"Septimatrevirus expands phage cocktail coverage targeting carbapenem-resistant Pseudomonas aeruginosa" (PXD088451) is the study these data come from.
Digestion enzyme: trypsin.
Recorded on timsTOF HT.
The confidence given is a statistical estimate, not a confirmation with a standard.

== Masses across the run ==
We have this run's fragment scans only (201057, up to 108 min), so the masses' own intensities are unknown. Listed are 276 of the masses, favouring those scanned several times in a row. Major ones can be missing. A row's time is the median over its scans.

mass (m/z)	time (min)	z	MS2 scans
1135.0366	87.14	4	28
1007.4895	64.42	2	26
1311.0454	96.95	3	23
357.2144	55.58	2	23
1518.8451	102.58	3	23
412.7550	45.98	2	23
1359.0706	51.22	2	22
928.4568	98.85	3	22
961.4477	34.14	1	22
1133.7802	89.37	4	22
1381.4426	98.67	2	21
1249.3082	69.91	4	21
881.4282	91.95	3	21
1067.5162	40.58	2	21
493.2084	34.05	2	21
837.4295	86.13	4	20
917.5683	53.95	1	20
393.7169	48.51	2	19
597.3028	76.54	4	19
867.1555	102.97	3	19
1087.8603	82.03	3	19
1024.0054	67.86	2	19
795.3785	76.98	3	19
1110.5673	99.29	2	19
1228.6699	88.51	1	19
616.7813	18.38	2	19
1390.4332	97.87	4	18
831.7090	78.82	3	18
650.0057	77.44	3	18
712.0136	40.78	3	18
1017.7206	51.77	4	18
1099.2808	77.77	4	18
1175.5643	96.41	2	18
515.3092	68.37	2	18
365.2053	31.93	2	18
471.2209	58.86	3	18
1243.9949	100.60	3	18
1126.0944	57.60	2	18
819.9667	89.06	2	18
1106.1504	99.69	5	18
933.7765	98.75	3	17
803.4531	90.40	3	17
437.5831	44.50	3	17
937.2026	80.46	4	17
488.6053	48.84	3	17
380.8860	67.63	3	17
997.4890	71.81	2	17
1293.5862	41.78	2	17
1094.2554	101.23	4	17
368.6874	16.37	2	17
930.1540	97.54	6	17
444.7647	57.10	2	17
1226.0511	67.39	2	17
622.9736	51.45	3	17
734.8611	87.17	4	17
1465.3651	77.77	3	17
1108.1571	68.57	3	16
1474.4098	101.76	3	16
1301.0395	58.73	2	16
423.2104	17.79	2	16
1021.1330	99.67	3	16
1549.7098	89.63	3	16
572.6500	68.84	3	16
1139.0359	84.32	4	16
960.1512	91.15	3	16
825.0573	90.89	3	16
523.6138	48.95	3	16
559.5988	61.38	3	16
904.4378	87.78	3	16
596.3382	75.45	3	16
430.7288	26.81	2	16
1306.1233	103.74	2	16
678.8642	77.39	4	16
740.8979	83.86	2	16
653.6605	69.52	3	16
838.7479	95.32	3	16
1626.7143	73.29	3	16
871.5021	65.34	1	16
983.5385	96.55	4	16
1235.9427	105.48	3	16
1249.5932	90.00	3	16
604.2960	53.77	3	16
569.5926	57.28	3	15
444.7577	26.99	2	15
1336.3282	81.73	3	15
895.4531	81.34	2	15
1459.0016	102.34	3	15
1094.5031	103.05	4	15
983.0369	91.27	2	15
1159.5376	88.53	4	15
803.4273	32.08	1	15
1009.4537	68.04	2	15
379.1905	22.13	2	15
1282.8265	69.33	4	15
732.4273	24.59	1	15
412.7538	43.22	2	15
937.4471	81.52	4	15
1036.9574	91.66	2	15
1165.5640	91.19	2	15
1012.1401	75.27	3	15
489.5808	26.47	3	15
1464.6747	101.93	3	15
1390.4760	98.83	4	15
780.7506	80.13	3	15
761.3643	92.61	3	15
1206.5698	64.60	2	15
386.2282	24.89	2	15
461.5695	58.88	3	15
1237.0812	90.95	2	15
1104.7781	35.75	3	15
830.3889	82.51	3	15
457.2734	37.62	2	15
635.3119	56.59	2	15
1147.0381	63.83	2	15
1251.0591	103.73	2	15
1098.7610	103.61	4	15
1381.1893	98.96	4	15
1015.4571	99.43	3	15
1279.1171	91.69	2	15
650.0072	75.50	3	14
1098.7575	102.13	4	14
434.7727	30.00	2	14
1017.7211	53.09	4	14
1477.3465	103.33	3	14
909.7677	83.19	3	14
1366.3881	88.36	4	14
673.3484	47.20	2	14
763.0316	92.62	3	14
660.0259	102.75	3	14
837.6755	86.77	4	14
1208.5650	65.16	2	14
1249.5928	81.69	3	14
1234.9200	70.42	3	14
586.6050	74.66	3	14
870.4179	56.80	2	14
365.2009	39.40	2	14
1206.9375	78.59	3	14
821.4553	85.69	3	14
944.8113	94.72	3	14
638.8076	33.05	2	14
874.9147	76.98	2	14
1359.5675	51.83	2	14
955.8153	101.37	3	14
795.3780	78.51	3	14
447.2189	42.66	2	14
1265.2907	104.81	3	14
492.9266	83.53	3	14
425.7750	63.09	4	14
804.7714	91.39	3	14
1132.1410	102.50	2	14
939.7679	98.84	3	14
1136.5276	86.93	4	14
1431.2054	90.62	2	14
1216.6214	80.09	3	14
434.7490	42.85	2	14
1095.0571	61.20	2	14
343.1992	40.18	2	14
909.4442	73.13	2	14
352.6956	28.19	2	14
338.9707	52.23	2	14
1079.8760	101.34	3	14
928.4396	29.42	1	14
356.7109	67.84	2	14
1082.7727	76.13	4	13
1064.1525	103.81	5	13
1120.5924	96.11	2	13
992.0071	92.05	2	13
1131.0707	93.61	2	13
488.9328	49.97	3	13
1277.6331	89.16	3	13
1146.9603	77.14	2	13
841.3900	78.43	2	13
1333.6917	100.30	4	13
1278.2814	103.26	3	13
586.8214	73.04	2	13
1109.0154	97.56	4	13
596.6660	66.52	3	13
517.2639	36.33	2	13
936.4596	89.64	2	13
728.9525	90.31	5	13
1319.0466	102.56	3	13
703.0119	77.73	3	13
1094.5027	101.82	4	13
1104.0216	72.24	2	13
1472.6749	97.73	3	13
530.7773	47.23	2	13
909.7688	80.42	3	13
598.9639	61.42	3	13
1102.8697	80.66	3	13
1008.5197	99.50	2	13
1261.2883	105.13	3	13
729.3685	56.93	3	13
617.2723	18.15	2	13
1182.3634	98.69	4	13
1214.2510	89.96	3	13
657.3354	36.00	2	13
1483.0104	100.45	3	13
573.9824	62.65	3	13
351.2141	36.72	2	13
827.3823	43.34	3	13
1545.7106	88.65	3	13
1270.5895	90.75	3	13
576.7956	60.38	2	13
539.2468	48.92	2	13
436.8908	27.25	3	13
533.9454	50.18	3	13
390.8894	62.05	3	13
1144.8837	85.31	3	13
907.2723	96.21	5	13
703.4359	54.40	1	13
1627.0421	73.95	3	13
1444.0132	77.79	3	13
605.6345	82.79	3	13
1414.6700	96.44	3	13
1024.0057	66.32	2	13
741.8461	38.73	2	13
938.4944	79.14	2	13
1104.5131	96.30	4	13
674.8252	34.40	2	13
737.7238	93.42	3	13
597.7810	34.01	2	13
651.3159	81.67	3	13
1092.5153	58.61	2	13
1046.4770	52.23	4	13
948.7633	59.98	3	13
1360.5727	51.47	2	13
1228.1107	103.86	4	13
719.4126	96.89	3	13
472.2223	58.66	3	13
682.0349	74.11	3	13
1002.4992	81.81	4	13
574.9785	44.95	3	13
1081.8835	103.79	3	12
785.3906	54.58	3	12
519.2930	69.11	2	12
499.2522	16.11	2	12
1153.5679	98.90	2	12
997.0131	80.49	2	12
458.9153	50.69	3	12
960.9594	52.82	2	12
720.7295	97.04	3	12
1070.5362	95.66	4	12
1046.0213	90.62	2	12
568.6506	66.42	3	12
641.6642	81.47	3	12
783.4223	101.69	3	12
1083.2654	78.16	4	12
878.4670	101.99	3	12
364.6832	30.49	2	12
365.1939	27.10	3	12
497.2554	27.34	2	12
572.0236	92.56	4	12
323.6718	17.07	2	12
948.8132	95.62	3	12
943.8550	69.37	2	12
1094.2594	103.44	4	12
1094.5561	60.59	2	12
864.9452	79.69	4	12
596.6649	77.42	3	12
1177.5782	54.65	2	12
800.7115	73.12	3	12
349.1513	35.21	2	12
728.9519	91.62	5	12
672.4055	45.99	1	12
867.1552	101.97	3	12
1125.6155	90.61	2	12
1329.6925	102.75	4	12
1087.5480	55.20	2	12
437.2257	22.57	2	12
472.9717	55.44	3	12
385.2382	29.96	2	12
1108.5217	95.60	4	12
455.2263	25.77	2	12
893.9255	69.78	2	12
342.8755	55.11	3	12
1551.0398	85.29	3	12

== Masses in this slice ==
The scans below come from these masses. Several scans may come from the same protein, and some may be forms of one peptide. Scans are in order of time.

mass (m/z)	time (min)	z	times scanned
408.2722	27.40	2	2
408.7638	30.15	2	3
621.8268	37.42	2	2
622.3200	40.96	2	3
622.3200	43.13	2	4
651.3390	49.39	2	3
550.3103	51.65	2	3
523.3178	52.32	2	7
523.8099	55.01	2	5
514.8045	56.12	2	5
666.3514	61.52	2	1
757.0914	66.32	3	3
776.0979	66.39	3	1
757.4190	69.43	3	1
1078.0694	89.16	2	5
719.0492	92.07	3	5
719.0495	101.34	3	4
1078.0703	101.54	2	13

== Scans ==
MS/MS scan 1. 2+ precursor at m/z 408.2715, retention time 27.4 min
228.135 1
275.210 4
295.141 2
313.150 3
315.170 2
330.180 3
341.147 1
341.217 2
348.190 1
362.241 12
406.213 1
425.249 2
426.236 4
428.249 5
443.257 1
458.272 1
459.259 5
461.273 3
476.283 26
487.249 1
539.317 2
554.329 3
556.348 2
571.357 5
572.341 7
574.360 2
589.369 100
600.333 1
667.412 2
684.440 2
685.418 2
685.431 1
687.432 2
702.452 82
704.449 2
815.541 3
Fragment ions: y2 +KK at 275.210, y3 +S at 362.241, y4 +N at 476.283, y5 +L at 589.369, y6 +L at 702.452, y4-H2O at 458.272, y4-NH3 at 459.259, y5-H2O at 571.357, y5-NH3 at 572.341, y6-H2O at 684.440, p at 815.541, int. LN at 228.135, int. LNS at 315.170, int. NSK at 330.180, int. LLN at 341.217, int. LLNS at 428.249
Possible identities:
* ILLNSKK (prob. 0.95)
From: Uncharacterized protein (A0A6M4B9V7, Pseudomonas phage Epa15)

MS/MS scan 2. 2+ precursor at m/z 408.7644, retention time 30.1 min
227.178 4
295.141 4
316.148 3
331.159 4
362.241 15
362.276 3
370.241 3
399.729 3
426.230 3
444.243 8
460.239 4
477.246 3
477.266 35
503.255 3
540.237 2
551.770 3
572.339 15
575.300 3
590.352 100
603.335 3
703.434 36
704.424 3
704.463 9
Relative to scan 1, this peptide measures about 0.99 Da heavier. Shared peaks include scan 1's y3. Shifted by that mass: that scan's y4 to 477.266, y5 to 590.352, y6 to 703.434.
Fragment ions: y3 +SKK at 362.241, y4 +N(deam) at 477.266, y5 +L at 590.352, y6 +L at 703.434, b2 +IL at 227.178, y4-NH3 at 460.239, y5-H2O at 572.339, int. LN(deam)S at 316.148, int. LN(deam)SK at 444.243
Possible identities:
* ILLN(deam)SKK (prob. 0.98)
From: Uncharacterized protein (A0A6M4B9V7, Pseudomonas phage Epa15)

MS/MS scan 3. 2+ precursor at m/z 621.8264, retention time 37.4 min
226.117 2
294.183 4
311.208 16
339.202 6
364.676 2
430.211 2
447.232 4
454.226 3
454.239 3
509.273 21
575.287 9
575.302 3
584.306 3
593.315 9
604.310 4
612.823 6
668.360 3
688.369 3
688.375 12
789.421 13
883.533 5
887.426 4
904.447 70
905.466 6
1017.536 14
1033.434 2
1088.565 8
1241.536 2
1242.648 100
Fragment ions: y4 at 447.232, y5 +Q at 575.287, y6 +I at 688.375, y7 +T at 789.421, y8 +D at 904.447, y9 +I at 1017.536, y9++ at 509.273, y10 +A at 1088.565, y11++ +P at 593.315, b3 +GPA at 226.117, b4 +I at 339.202, b5 +D at 454.226, b7 +TI at 668.360, y4-NH3 at 430.211, y8-NH3 at 887.426, y11-H2O++ at 584.306, a4 at 311.208, p-H2O++ at 612.823, p at 1242.648
Possible identities:
* GPAIDTIQNTGR (prob. 0.99)
From: Uncharacterized protein (A0A6M4B9V7, Pseudomonas phage Epa15)

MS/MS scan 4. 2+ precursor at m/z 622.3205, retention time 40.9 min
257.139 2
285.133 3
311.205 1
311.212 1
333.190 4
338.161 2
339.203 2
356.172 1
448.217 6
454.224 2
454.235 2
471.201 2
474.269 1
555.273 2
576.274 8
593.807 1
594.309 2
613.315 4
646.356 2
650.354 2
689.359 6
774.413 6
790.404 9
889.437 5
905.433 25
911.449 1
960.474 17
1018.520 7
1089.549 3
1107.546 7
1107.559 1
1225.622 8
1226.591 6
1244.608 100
Against scan 3, the neutral mass is about 0.99 Da heavier. Shared peaks include scan 3's b4 and b5. Shifted by that mass: scan 3's y4 to 448.217, y5 to 576.274, y6 to 689.359, y7 to 790.404, y8 to 905.433.
Fragment ions: y3 +TGR at 333.190, y4 +N(deam) at 448.217, y5 +Q at 576.274, y6 +I at 689.359, y7 +T at 790.404, y8 +D at 905.433, y9 +I at 1018.520, y10 +A at 1089.549, y11++ +P at 593.807, b4 at 339.203, b5 +D at 454.224, b6 +T at 555.273, b9 +IQN(deam) at 911.449, b7-H2O at 650.354, p-H2O++ at 613.315, y11++ iso1 at 594.309
Possible identities:
* GPAIDTIQN(deam)TGR (prob. 0.99)
From: Uncharacterized protein (A0A6M4B9V7, Pseudomonas phage Epa15)

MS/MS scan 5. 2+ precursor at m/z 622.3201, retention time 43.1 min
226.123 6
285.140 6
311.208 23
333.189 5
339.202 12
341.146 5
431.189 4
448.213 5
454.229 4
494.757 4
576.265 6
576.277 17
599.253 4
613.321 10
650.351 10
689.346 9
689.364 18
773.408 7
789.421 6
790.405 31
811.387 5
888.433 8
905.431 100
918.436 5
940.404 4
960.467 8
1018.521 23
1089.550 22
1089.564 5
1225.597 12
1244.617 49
Same precursor as scan 4, but 2 min later. The peaks in common include that scan's y3, y4, y5, y6, y7, y8, y9 and y10.
Fragment ions: y3 +TGR at 333.189, y4 +N(deam) at 448.213, y5 +Q at 576.277, y6 +I at 689.364, y7 +T at 790.405, y8 +D at 905.431, y9 +I at 1018.521, y10 +A at 1089.550, b3 +GPA at 226.123, b4 +I at 339.202, b5 +D at 454.229, y4-NH3 at 431.189, b7-H2O at 650.351, a4 at 311.208, p-H2O++ at 613.321
Possible identities:
* GPAIDTIQN(deam)TGR (prob. 0.98)
From: Uncharacterized protein (A0A6M4B9V7, Pseudomonas phage Epa15)

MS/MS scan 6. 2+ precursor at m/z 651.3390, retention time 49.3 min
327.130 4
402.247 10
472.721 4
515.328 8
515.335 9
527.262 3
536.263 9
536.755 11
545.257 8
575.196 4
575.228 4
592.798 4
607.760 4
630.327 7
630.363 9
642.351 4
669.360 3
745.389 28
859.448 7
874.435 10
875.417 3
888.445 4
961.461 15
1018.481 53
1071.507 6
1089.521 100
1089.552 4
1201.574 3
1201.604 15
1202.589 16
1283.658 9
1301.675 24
Fragment ions: y3 +NLR at 402.247, y4 +I at 515.328, y5 +D at 630.363, y6 +D at 745.389, y7 +E at 874.435, y8 +S at 961.461, y9 +G at 1018.481, y10 +A at 1089.521, y10++ at 545.257, y11 +I at 1202.589, y8-NH3++ at 472.721, y10-H2O at 1071.507, y10-H2O++ at 536.263, y10-NH3++ at 536.755, y11-H2O++ at 592.798, p at 1301.675
Possible identities:
* VIAGSEDDINLR (prob. 0.99)
From: Uncharacterized protein (A0A6M4B9V7, Pseudomonas phage Epa15)

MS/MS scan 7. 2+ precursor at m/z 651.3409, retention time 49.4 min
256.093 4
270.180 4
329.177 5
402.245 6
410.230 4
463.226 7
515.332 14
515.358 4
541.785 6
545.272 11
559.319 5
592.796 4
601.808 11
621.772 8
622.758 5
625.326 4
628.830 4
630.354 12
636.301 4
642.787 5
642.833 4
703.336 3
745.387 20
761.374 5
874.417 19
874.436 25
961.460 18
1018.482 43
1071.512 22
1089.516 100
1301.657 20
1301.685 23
Same precursor as scan 6 and at about the same time. Recurring here: scan 6's y3, y4, y5, y6, y7, y8, y9 and y10.
Fragment ions: y3 +NLR at 402.245, y4 +I at 515.332, y5 +D at 630.354, y6 +D at 745.387, y7 +E at 874.436, y8 +S at 961.460, y9 +G at 1018.482, y10 +A at 1089.516, y10++ at 545.272, y11++ +I at 601.808, y10-H2O at 1071.512, y11-H2O++ at 592.796, p-NH3++ at 642.833
Possible identities:
* VIAGSEDDINLR (prob. 0.99)
From: Uncharacterized protein (A0A6M4B9V7, Pseudomonas phage Epa15)

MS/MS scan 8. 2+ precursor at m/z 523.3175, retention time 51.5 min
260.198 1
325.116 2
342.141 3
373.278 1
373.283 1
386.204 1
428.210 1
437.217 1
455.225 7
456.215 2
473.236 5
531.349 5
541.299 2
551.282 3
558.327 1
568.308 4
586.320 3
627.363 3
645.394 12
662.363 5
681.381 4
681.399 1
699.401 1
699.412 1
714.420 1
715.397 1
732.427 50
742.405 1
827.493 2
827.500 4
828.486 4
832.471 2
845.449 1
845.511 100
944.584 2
Fragment ions: y2 +IK at 260.198, y3 +I at 373.283, y5 +GT at 531.349, y6 +N at 645.394, y7 +S at 732.427, y8 +L at 845.511, y9 +V at 944.584, y7-H2O at 714.420, y7-NH3 at 715.397, y8-H2O at 827.500, y8-NH3 at 828.486, int. NGTI at 386.204
Possible identities:
* TVLSNGTIIK (prob. 0.99)
From: Uncharacterized protein (A0A6M4B9V7, Pseudomonas phage Epa15)

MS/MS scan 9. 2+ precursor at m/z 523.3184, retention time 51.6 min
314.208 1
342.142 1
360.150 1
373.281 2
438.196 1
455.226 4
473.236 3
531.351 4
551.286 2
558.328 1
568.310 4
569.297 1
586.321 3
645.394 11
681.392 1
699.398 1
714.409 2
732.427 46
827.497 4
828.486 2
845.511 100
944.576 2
Same precursor as scan 8 and at about the same time. Recurring here: that scan's y3, y5, y6, y7, y8 and y9.
Fragment ions: y3 +IIK at 373.281, y5 +GT at 531.351, y6 +N at 645.394, y7 +S at 732.427, y8 +L at 845.511, y9 +V at 944.576, b3 +TVL at 314.208, y7-H2O at 714.409, y8-H2O at 827.497, y8-NH3 at 828.486, int. SNGT at 360.150
Possible identities:
* TVLSNGTIIK (prob. 0.99)
From: Uncharacterized protein (A0A6M4B9V7, Pseudomonas phage Epa15)

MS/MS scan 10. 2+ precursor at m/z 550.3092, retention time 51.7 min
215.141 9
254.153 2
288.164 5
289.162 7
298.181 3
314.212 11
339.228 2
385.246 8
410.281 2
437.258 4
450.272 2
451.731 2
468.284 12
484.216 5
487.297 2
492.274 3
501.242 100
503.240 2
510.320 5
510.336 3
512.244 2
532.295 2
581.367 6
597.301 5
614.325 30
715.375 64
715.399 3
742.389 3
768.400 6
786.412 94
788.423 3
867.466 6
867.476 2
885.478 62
Fragment ions: y3 +GGR at 289.162, y5 +PD at 501.242, y6 +L at 614.325, y7 +T at 715.375, y8 +A at 786.412, y9 +V at 885.478, b2 +TL at 215.141, b3 +V at 314.212, b4 +A at 385.246, y5-NH3 at 484.216, y6-NH3 at 597.301, y8-H2O at 768.400, y9-H2O at 867.466, b5-H2O at 468.284, b6-H2O at 581.367
Possible identities:
* TLVATLPDGGR (prob. 0.99)
From: Uncharacterized protein (A0A6M4B9V7, Pseudomonas phage Epa15)

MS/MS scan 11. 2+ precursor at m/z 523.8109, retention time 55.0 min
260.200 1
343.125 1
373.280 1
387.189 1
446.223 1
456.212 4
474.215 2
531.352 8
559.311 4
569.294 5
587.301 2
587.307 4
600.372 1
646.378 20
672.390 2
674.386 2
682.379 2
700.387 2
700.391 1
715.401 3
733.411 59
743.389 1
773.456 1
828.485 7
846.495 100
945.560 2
Relative to scan 9, this peptide measures about 0.98 Da heavier. The peaks in common include scan 9's y3 and y5. Moved by the same mass: scan 9's y6 to 646.378, y7 to 733.411, y8 to 846.495, y9 to 945.560.
Fragment ions: y2 +IK at 260.200, y3 +I at 373.280, y5 +GT at 531.352, y6 +N(deam) at 646.378, y7 +S at 733.411, y8 +L at 846.495, y9 +V at 945.560, y7-H2O at 715.401, y8-H2O at 828.485, int. N(deam)GTI at 387.189
Possible identities:
* TVLSN(deam)GTIIK (prob. 0.99)
From: Uncharacterized protein (A0A6M4B9V7, Pseudomonas phage Epa15)

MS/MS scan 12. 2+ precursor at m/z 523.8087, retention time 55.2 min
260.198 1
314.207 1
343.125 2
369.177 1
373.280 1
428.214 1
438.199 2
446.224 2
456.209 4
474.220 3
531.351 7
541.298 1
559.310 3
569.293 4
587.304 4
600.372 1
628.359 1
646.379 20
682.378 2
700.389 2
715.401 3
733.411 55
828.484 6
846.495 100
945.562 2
Same precursor as scan 11 and at about the same time. The peaks in common include scan 11's y2, y3, y5, y6, y7, y8 and y9.
Fragment ions: y2 +IK at 260.198, y3 +I at 373.280, y5 +GT at 531.351, y6 +N(deam) at 646.379, y7 +S at 733.411, y8 +L at 846.495, y9 +V at 945.562, b3 +TVL at 314.207, y7-H2O at 715.401, y8-H2O at 828.484
Possible identities:
* TVLSN(deam)GTIIK (prob. 0.99)
From: Uncharacterized protein (A0A6M4B9V7, Pseudomonas phage Epa15)

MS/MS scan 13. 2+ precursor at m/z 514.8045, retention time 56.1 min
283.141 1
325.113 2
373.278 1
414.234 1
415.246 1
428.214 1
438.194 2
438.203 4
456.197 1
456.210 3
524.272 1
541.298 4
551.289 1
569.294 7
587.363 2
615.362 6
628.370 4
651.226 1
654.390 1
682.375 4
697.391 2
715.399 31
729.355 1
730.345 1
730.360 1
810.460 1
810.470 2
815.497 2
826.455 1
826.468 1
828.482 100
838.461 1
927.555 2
Compared with scan 8, the neutral mass is about 17.03 Da lighter. Recurring here: scan 8's y3. Moved by the same mass: scan 8's y6 to 628.370, y7 to 715.399, y8 to 828.482, y9 to 927.555.
Fragment ions: y3 +IIK at 373.278, y6 +N(-nh3)GT at 628.370, y7 +S at 715.399, y8 +L at 828.482, y9 +V at 927.555, y7-H2O at 697.391, y8-H2O at 810.470
Possible identities:
* TVLSN(-nh3)GTIIK (prob. 0.70)
From: Uncharacterized protein (A0A6M4B9V7, Pseudomonas phage Epa15), if the peptide is right

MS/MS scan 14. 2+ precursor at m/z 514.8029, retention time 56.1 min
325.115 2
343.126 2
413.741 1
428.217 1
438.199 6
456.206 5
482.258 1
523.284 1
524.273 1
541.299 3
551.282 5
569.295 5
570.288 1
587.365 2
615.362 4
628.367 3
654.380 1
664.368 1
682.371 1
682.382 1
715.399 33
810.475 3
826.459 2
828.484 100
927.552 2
Fragment ions: y6 at 628.367, y7 +S at 715.399, y8 +L at 828.484, y9 +V at 927.552, y8-H2O at 810.475, int. SN(-nh3)GT at 343.126
Possible identities:
* TVLSN(-nh3)GTIIK (prob. 0.35)
From: Uncharacterized protein (A0A6M4B9V7, Pseudomonas phage Epa15), if the peptide is right

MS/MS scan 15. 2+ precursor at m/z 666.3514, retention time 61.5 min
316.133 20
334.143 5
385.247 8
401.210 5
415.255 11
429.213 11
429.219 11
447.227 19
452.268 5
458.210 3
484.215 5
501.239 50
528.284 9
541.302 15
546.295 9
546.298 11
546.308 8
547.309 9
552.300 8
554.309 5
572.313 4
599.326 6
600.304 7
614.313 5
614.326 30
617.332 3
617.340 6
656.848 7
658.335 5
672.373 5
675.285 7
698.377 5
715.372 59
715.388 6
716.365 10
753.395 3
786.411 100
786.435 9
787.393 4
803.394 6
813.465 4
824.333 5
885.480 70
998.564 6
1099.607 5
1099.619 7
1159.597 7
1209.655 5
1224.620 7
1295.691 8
Against scan 10, the neutral mass is about 232.08 Da heavier. The peaks in common include that scan's y5, y6, y7, y8 and y9. Moved by the same mass: scan 10's b2 to 447.227 (b4 here), b3 to 546.295 (b5 here), b4 to 617.332 (b6 here).
Fragment ions: y5 at 501.239, y6 +L at 614.326, y7 +T at 715.372, y8 +A at 786.411, y9 +V at 885.480, y10 +L at 998.564, y11 +T at 1099.607, b3 +MTT at 334.143, b4 +L at 447.227, b5 +V at 546.295, b6 +A at 617.332, y5-NH3 at 484.215, y11-H2O++ at 541.302, b3-H2O at 316.133, b4-H2O at 429.219, b5-H2O at 528.284, b6-H2O at 599.326, int. TLVA at 385.247, int. TTLV at 415.255
Possible identities:
* MTTLVATLPDGGR (prob. 0.99)
From: Uncharacterized protein (A0A6M4B9V7, Pseudomonas phage Epa15)

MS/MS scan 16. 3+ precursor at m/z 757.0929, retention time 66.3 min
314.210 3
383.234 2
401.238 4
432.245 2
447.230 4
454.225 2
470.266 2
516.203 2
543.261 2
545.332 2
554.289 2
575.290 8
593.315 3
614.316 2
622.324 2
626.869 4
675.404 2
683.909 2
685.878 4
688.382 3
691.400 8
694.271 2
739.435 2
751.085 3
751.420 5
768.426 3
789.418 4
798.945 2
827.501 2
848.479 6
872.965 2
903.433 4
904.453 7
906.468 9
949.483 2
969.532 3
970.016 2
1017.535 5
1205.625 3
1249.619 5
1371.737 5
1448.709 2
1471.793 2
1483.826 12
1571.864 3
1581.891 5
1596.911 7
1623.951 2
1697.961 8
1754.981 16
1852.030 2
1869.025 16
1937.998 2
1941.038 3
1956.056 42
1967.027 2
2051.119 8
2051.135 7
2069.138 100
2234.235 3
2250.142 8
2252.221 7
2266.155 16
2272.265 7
Against scan 3, this peptide measures about 1026.62 Da heavier. Recurring here: scan 3's y4, y5, y6, y7, y8, y9 and y11++.
Fragment ions: y4 at 447.230, y5 +Q at 575.290, y6 +I at 688.382, y7 +T at 789.418, y8 +D at 904.453, y9 +I at 1017.535, y11++ +PA at 593.315, y13++ +KG at 685.878, y14 +I at 1483.826, y15 +I at 1596.911, y16 +T at 1697.961, y17 +G at 1754.981, y18 +N at 1869.025, y19 +S at 1956.056, y20 +L at 2069.138, b3 +TVL at 314.210, b4 +S at 401.238, b13++ at 626.869, b16 +IDT at 1581.891, y19-H2O++ at 969.532, y19-NH3++ at 970.016, y20-H2O at 2051.119, b4-H2O at 383.234, b6-H2O at 554.289, b8-H2O at 768.426, p-H2O+++ at 751.085, p-NH3+++ at 751.420
Possible identities:
* TVLSNGTIIKGPAIDTIQNTGR (prob. 0.99)
From: Uncharacterized protein (A0A6M4B9V7, Pseudomonas phage Epa15)

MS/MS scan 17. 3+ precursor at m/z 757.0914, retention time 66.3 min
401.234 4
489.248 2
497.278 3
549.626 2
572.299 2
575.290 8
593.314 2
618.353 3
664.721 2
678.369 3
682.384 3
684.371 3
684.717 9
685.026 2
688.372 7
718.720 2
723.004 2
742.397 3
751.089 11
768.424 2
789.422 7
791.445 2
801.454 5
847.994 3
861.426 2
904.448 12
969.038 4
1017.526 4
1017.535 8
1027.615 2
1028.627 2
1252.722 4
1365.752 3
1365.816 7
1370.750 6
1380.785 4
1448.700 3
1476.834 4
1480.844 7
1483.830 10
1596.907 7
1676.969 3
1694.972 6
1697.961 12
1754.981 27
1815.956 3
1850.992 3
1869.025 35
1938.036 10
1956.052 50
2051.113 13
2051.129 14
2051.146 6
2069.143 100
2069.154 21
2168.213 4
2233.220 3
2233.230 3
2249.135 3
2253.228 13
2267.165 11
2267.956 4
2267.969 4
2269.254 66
Same precursor as scan 16 and at about the same time. The peaks in common include that scan's y11++, y14, y15, y16, y17, y18, y19 and y20.
Fragment ions: y5 at 575.290, y6 +I at 688.372, y7 +T at 789.422, y8 +D at 904.448, y9 +I at 1017.535, y11++ +PA at 593.314, y13 +KG at 1370.750, y14 +I at 1483.830, y15 +I at 1596.907, y16 +T at 1697.961, y17 +G at 1754.981, y18 +N at 1869.025, y19 +S at 1956.052, y20 +L at 2069.143, y21 +V at 2168.213, b4 at 401.234, b6 +NG at 572.299, b10 at 1027.615, b13 +GPA at 1252.722, b14 +I at 1365.816, b15 +D at 1480.844, b16++ +T at 791.445, b17 +I at 1694.972, b17++ at 847.994, b19++ +QN at 969.038, y18-H2O at 1850.992, y19-H2O at 1938.036, y20-H2O at 2051.129, b5-H2O at 497.278, b8-H2O at 768.424, b13-NH3++ at 618.353, b17-H2O at 1676.969, p-H2O+++ at 751.089, p at 2269.254, b10 iso1 at 1028.627
Possible identities:
* TVLSNGTIIKGPAIDTIQNTGR (prob. 0.99)
From: Uncharacterized protein (A0A6M4B9V7, Pseudomonas phage Epa15)

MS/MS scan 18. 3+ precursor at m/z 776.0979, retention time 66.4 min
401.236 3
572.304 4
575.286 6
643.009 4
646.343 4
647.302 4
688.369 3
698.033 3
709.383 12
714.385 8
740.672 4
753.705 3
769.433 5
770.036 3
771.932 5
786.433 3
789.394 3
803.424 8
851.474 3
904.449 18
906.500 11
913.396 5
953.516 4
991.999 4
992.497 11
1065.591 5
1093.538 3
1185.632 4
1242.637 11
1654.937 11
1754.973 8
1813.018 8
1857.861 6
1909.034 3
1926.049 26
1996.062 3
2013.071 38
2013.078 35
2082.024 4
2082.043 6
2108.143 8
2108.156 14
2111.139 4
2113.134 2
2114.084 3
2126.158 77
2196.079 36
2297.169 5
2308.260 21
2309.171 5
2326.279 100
Relative to scan 16, the neutral mass is about 57.02 Da heavier. Recurring here: scan 16's b4, y5, y6 and y8. Moved by the same mass, divided by the ion's charge: scan 16's y13++ to 714.385, y16 to 1754.973, y18 to 1926.049, y19 to 2013.071, y20 to 2126.158.
Fragment ions: y5 at 575.286, y6 +I at 688.369, y8 +DT at 904.449, y11 +PAI at 1185.632, y12 +G at 1242.637, y13++ +K(cam) at 714.385, y16 +TII at 1754.973, y17++ +G at 906.500, y18 +N at 1926.049, y19 +S at 2013.071, y20 +L at 2126.158, b4 at 401.236, b6 +NG at 572.304, b8 +TI at 786.433, b15++ at 769.433, y18-NH3 at 1909.034, y19-NH3 at 1996.062, y20-H2O at 2108.143, p at 2326.279
Possible identities:
* TVLSNGTIIK(cam)GPAIDTIQNTGR (prob. 0.90)
From: Uncharacterized protein (A0A6M4B9V7, Pseudomonas phage Epa15)

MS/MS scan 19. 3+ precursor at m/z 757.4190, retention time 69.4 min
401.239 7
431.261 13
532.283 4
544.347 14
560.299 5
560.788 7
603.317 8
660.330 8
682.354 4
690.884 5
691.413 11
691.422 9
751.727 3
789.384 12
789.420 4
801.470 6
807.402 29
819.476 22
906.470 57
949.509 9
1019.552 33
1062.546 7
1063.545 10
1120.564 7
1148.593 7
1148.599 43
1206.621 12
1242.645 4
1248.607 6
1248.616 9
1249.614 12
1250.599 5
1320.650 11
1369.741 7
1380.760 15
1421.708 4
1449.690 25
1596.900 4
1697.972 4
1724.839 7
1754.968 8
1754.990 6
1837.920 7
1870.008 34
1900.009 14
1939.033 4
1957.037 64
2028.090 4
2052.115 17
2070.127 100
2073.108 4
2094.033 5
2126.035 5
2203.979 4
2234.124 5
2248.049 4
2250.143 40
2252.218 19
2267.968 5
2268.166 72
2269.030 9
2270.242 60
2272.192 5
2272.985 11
Fragment ions: y7 at 789.420, y12 at 1242.645, y15 +IIK at 1596.900, y16 +T at 1697.972, y17 +G at 1754.968, y18 +N(deam) at 1870.008, y19 +S at 1957.037, y20 +L at 2070.127, b4 at 401.239, y19-H2O at 1939.033, y20-H2O at 2052.115, p at 2270.242
Possible identities:
* TVLSN(deam)GTIIKGPAIDTIQNTGR (prob. 0.25)
From: Uncharacterized protein (A0A6M4B9V7, Pseudomonas phage Epa15), if the peptide is right

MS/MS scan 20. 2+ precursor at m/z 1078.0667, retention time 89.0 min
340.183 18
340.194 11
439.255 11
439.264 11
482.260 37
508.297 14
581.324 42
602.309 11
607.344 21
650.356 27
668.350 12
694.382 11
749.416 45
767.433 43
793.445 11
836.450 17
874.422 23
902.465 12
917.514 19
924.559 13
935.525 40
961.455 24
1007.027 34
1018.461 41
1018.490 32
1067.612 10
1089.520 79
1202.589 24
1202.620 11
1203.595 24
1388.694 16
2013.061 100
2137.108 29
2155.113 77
Relative to scan 7, the neutral mass is about 853.45 Da heavier. Recurring here: scan 7's y7, y8, y9 and y10.
Fragment ions: y7 at 874.422, y8 +S at 961.455, y9 +G at 1018.490, y10 +A at 1089.520, y11 +I at 1202.589, y13 +SV at 1388.694, y19 at 2013.061, y19++ at 1007.027, b5 at 482.260, b6 +V at 581.324, b7 +S at 668.350, b8 +V at 767.433, b7-H2O at 650.356, b8-H2O at 749.416, b9-H2O at 836.450, b10-H2O at 935.525, p at 2155.113, int. PLE at 340.183, int. PLEV at 439.255, y11 iso1 at 1203.595
Possible identities:
* AAPLEVSVSVIAGSEDDINLR (prob. 0.99)
From: Uncharacterized protein (A0A6M4B9V7, Pseudomonas phage Epa15)

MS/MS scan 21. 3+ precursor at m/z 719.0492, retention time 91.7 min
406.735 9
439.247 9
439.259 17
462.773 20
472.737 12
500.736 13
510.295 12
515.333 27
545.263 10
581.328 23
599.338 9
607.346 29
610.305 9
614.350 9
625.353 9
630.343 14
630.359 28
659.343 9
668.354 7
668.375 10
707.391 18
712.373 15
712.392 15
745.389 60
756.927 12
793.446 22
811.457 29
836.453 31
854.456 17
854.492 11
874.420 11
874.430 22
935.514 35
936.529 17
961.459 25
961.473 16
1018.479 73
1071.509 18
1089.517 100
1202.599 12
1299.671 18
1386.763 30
Same neutral mass as scan 20, in a different charge state, but 3 min later. Recurring here: scan 20's b6, b7, y7, y8, y9, y10 and y11.
Fragment ions: y4 at 515.333, y5 +D at 630.359, y6 +D at 745.389, y7 +E at 874.430, y8 +S at 961.459, y9 +G at 1018.479, y10 +A at 1089.517, y10++ at 545.263, y11 +I at 1202.599, b6 at 581.328, b7 +S at 668.354, b9 +VS at 854.456, y9-H2O++ at 500.736, y10-H2O at 1071.509, b9-H2O at 836.453, b10-H2O at 935.514, int. PLEV at 439.259, int. PLEVSV at 625.353
Possible identities:
* AAPLEVSVSVIAGSEDDINLR (prob. 0.99)
From: Uncharacterized protein (A0A6M4B9V7, Pseudomonas phage Epa15)

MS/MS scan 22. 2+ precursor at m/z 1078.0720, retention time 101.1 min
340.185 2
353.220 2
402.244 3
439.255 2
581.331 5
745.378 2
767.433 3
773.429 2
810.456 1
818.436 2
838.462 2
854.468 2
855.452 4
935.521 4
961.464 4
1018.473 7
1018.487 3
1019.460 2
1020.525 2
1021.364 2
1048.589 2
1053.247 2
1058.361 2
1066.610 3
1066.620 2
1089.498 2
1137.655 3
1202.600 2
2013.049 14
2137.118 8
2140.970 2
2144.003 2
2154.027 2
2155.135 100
The same neutral mass as scan 21, in a different charge state, but 9 min later. Shared peaks include scan 21's b6, b9, y6, y8, y9, y10 and y11.
Fragment ions: y3 +NLR at 402.244, y6 +DDI at 745.378, y8 +SE at 961.464, y9 +G at 1018.473, y10 +A at 1089.498, y11 +I at 1202.600, y19 at 2013.049, b4 at 353.220, b6 +EV at 581.331, b8 +SV at 767.433, b9 +S at 854.468, b11 +VI at 1066.610, b12 +A at 1137.655, b10-H2O at 935.521, b11-H2O at 1048.589, p at 2155.135, int. PLE at 340.185, int. PLEV at 439.255
Possible identities:
* AAPLEVSVSVIAGSEDDINLR (prob. 0.99)
From: Uncharacterized protein (A0A6M4B9V7, Pseudomonas phage Epa15)

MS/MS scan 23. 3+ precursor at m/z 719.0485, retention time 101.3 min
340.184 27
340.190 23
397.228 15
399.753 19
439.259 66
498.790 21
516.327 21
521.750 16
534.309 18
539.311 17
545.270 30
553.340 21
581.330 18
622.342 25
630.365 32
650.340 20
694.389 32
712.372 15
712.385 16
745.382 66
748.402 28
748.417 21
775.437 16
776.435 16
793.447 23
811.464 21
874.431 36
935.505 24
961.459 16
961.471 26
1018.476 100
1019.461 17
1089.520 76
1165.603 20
The same precursor as scan 21, but 10 min later. The peaks in common include that scan's b6, y5, y6, y7, y8, y9, y10 and y10++.
Fragment ions: y5 at 630.365, y6 +D at 745.382, y7 +E at 874.431, y8 +S at 961.459, y9 +G at 1018.476, y10 +A at 1089.520, y10++ at 545.270, b6 at 581.330, b7-H2O at 650.340, b10-H2O at 935.505, int. PLE at 340.190, int. PLEV at 439.259
Possible identities:
* AAPLEVSVSVIAGSEDDINLR (prob. 0.90)
From: Uncharacterized protein (A0A6M4B9V7, Pseudomonas phage Epa15)

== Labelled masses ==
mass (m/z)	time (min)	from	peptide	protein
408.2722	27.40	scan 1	ILLNSKK	Uncharacterized protein (A0A6M4B9V7)
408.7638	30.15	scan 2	ILLN(deam)SKK	Uncharacterized protein (A0A6M4B9V7)
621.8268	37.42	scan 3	GPAIDTIQNTGR	Uncharacterized protein (A0A6M4B9V7)
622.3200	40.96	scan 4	GPAIDTIQN(deam)TGR	Uncharacterized protein (A0A6M4B9V7)
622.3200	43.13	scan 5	GPAIDTIQN(deam)TGR	Uncharacterized protein (A0A6M4B9V7)
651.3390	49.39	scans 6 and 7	VIAGSEDDINLR	Uncharacterized protein (A0A6M4B9V7)
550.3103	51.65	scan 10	TLVATLPDGGR	Uncharacterized protein (A0A6M4B9V7)
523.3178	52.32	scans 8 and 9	TVLSNGTIIK	Uncharacterized protein (A0A6M4B9V7)
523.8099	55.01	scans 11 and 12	TVLSN(deam)GTIIK	Uncharacterized protein (A0A6M4B9V7)
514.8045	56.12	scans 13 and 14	TVLSN(-nh3)GTIIK (uncertain)	Uncharacterized protein (A0A6M4B9V7), if the peptide is right
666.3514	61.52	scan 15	MTTLVATLPDGGR	Uncharacterized protein (A0A6M4B9V7)
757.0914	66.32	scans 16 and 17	TVLSNGTIIKGPAIDTIQNTGR	Uncharacterized protein (A0A6M4B9V7)
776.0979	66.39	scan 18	TVLSNGTIIK(cam)GPAIDTIQNTGR	Uncharacterized protein (A0A6M4B9V7)
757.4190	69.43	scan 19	TVLSN(deam)GTIIKGPAIDTIQNTGR (only a guess)	Uncharacterized protein (A0A6M4B9V7), if the peptide is right
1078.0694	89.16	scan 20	AAPLEVSVSVIAGSEDDINLR	Uncharacterized protein (A0A6M4B9V7)
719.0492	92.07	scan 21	AAPLEVSVSVIAGSEDDINLR	Uncharacterized protein (A0A6M4B9V7)
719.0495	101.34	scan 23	AAPLEVSVSVIAGSEDDINLR	Uncharacterized protein (A0A6M4B9V7)
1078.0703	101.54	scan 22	AAPLEVSVSVIAGSEDDINLR	Uncharacterized protein (A0A6M4B9V7)

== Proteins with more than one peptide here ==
- Scans 1, 2, 3, 4, 5, 6, 7, 8, 9, 10, 11, 12, 15, 16, 17, 18, 20, 21, 22 and 23: 8 peptides of Uncharacterized protein (A0A6M4B9V7, Pseudomonas phage Epa15). These scans cover residues 59-86 and 99-133 of its 167 residues. Scans 13, 14 and 19 may belong here too.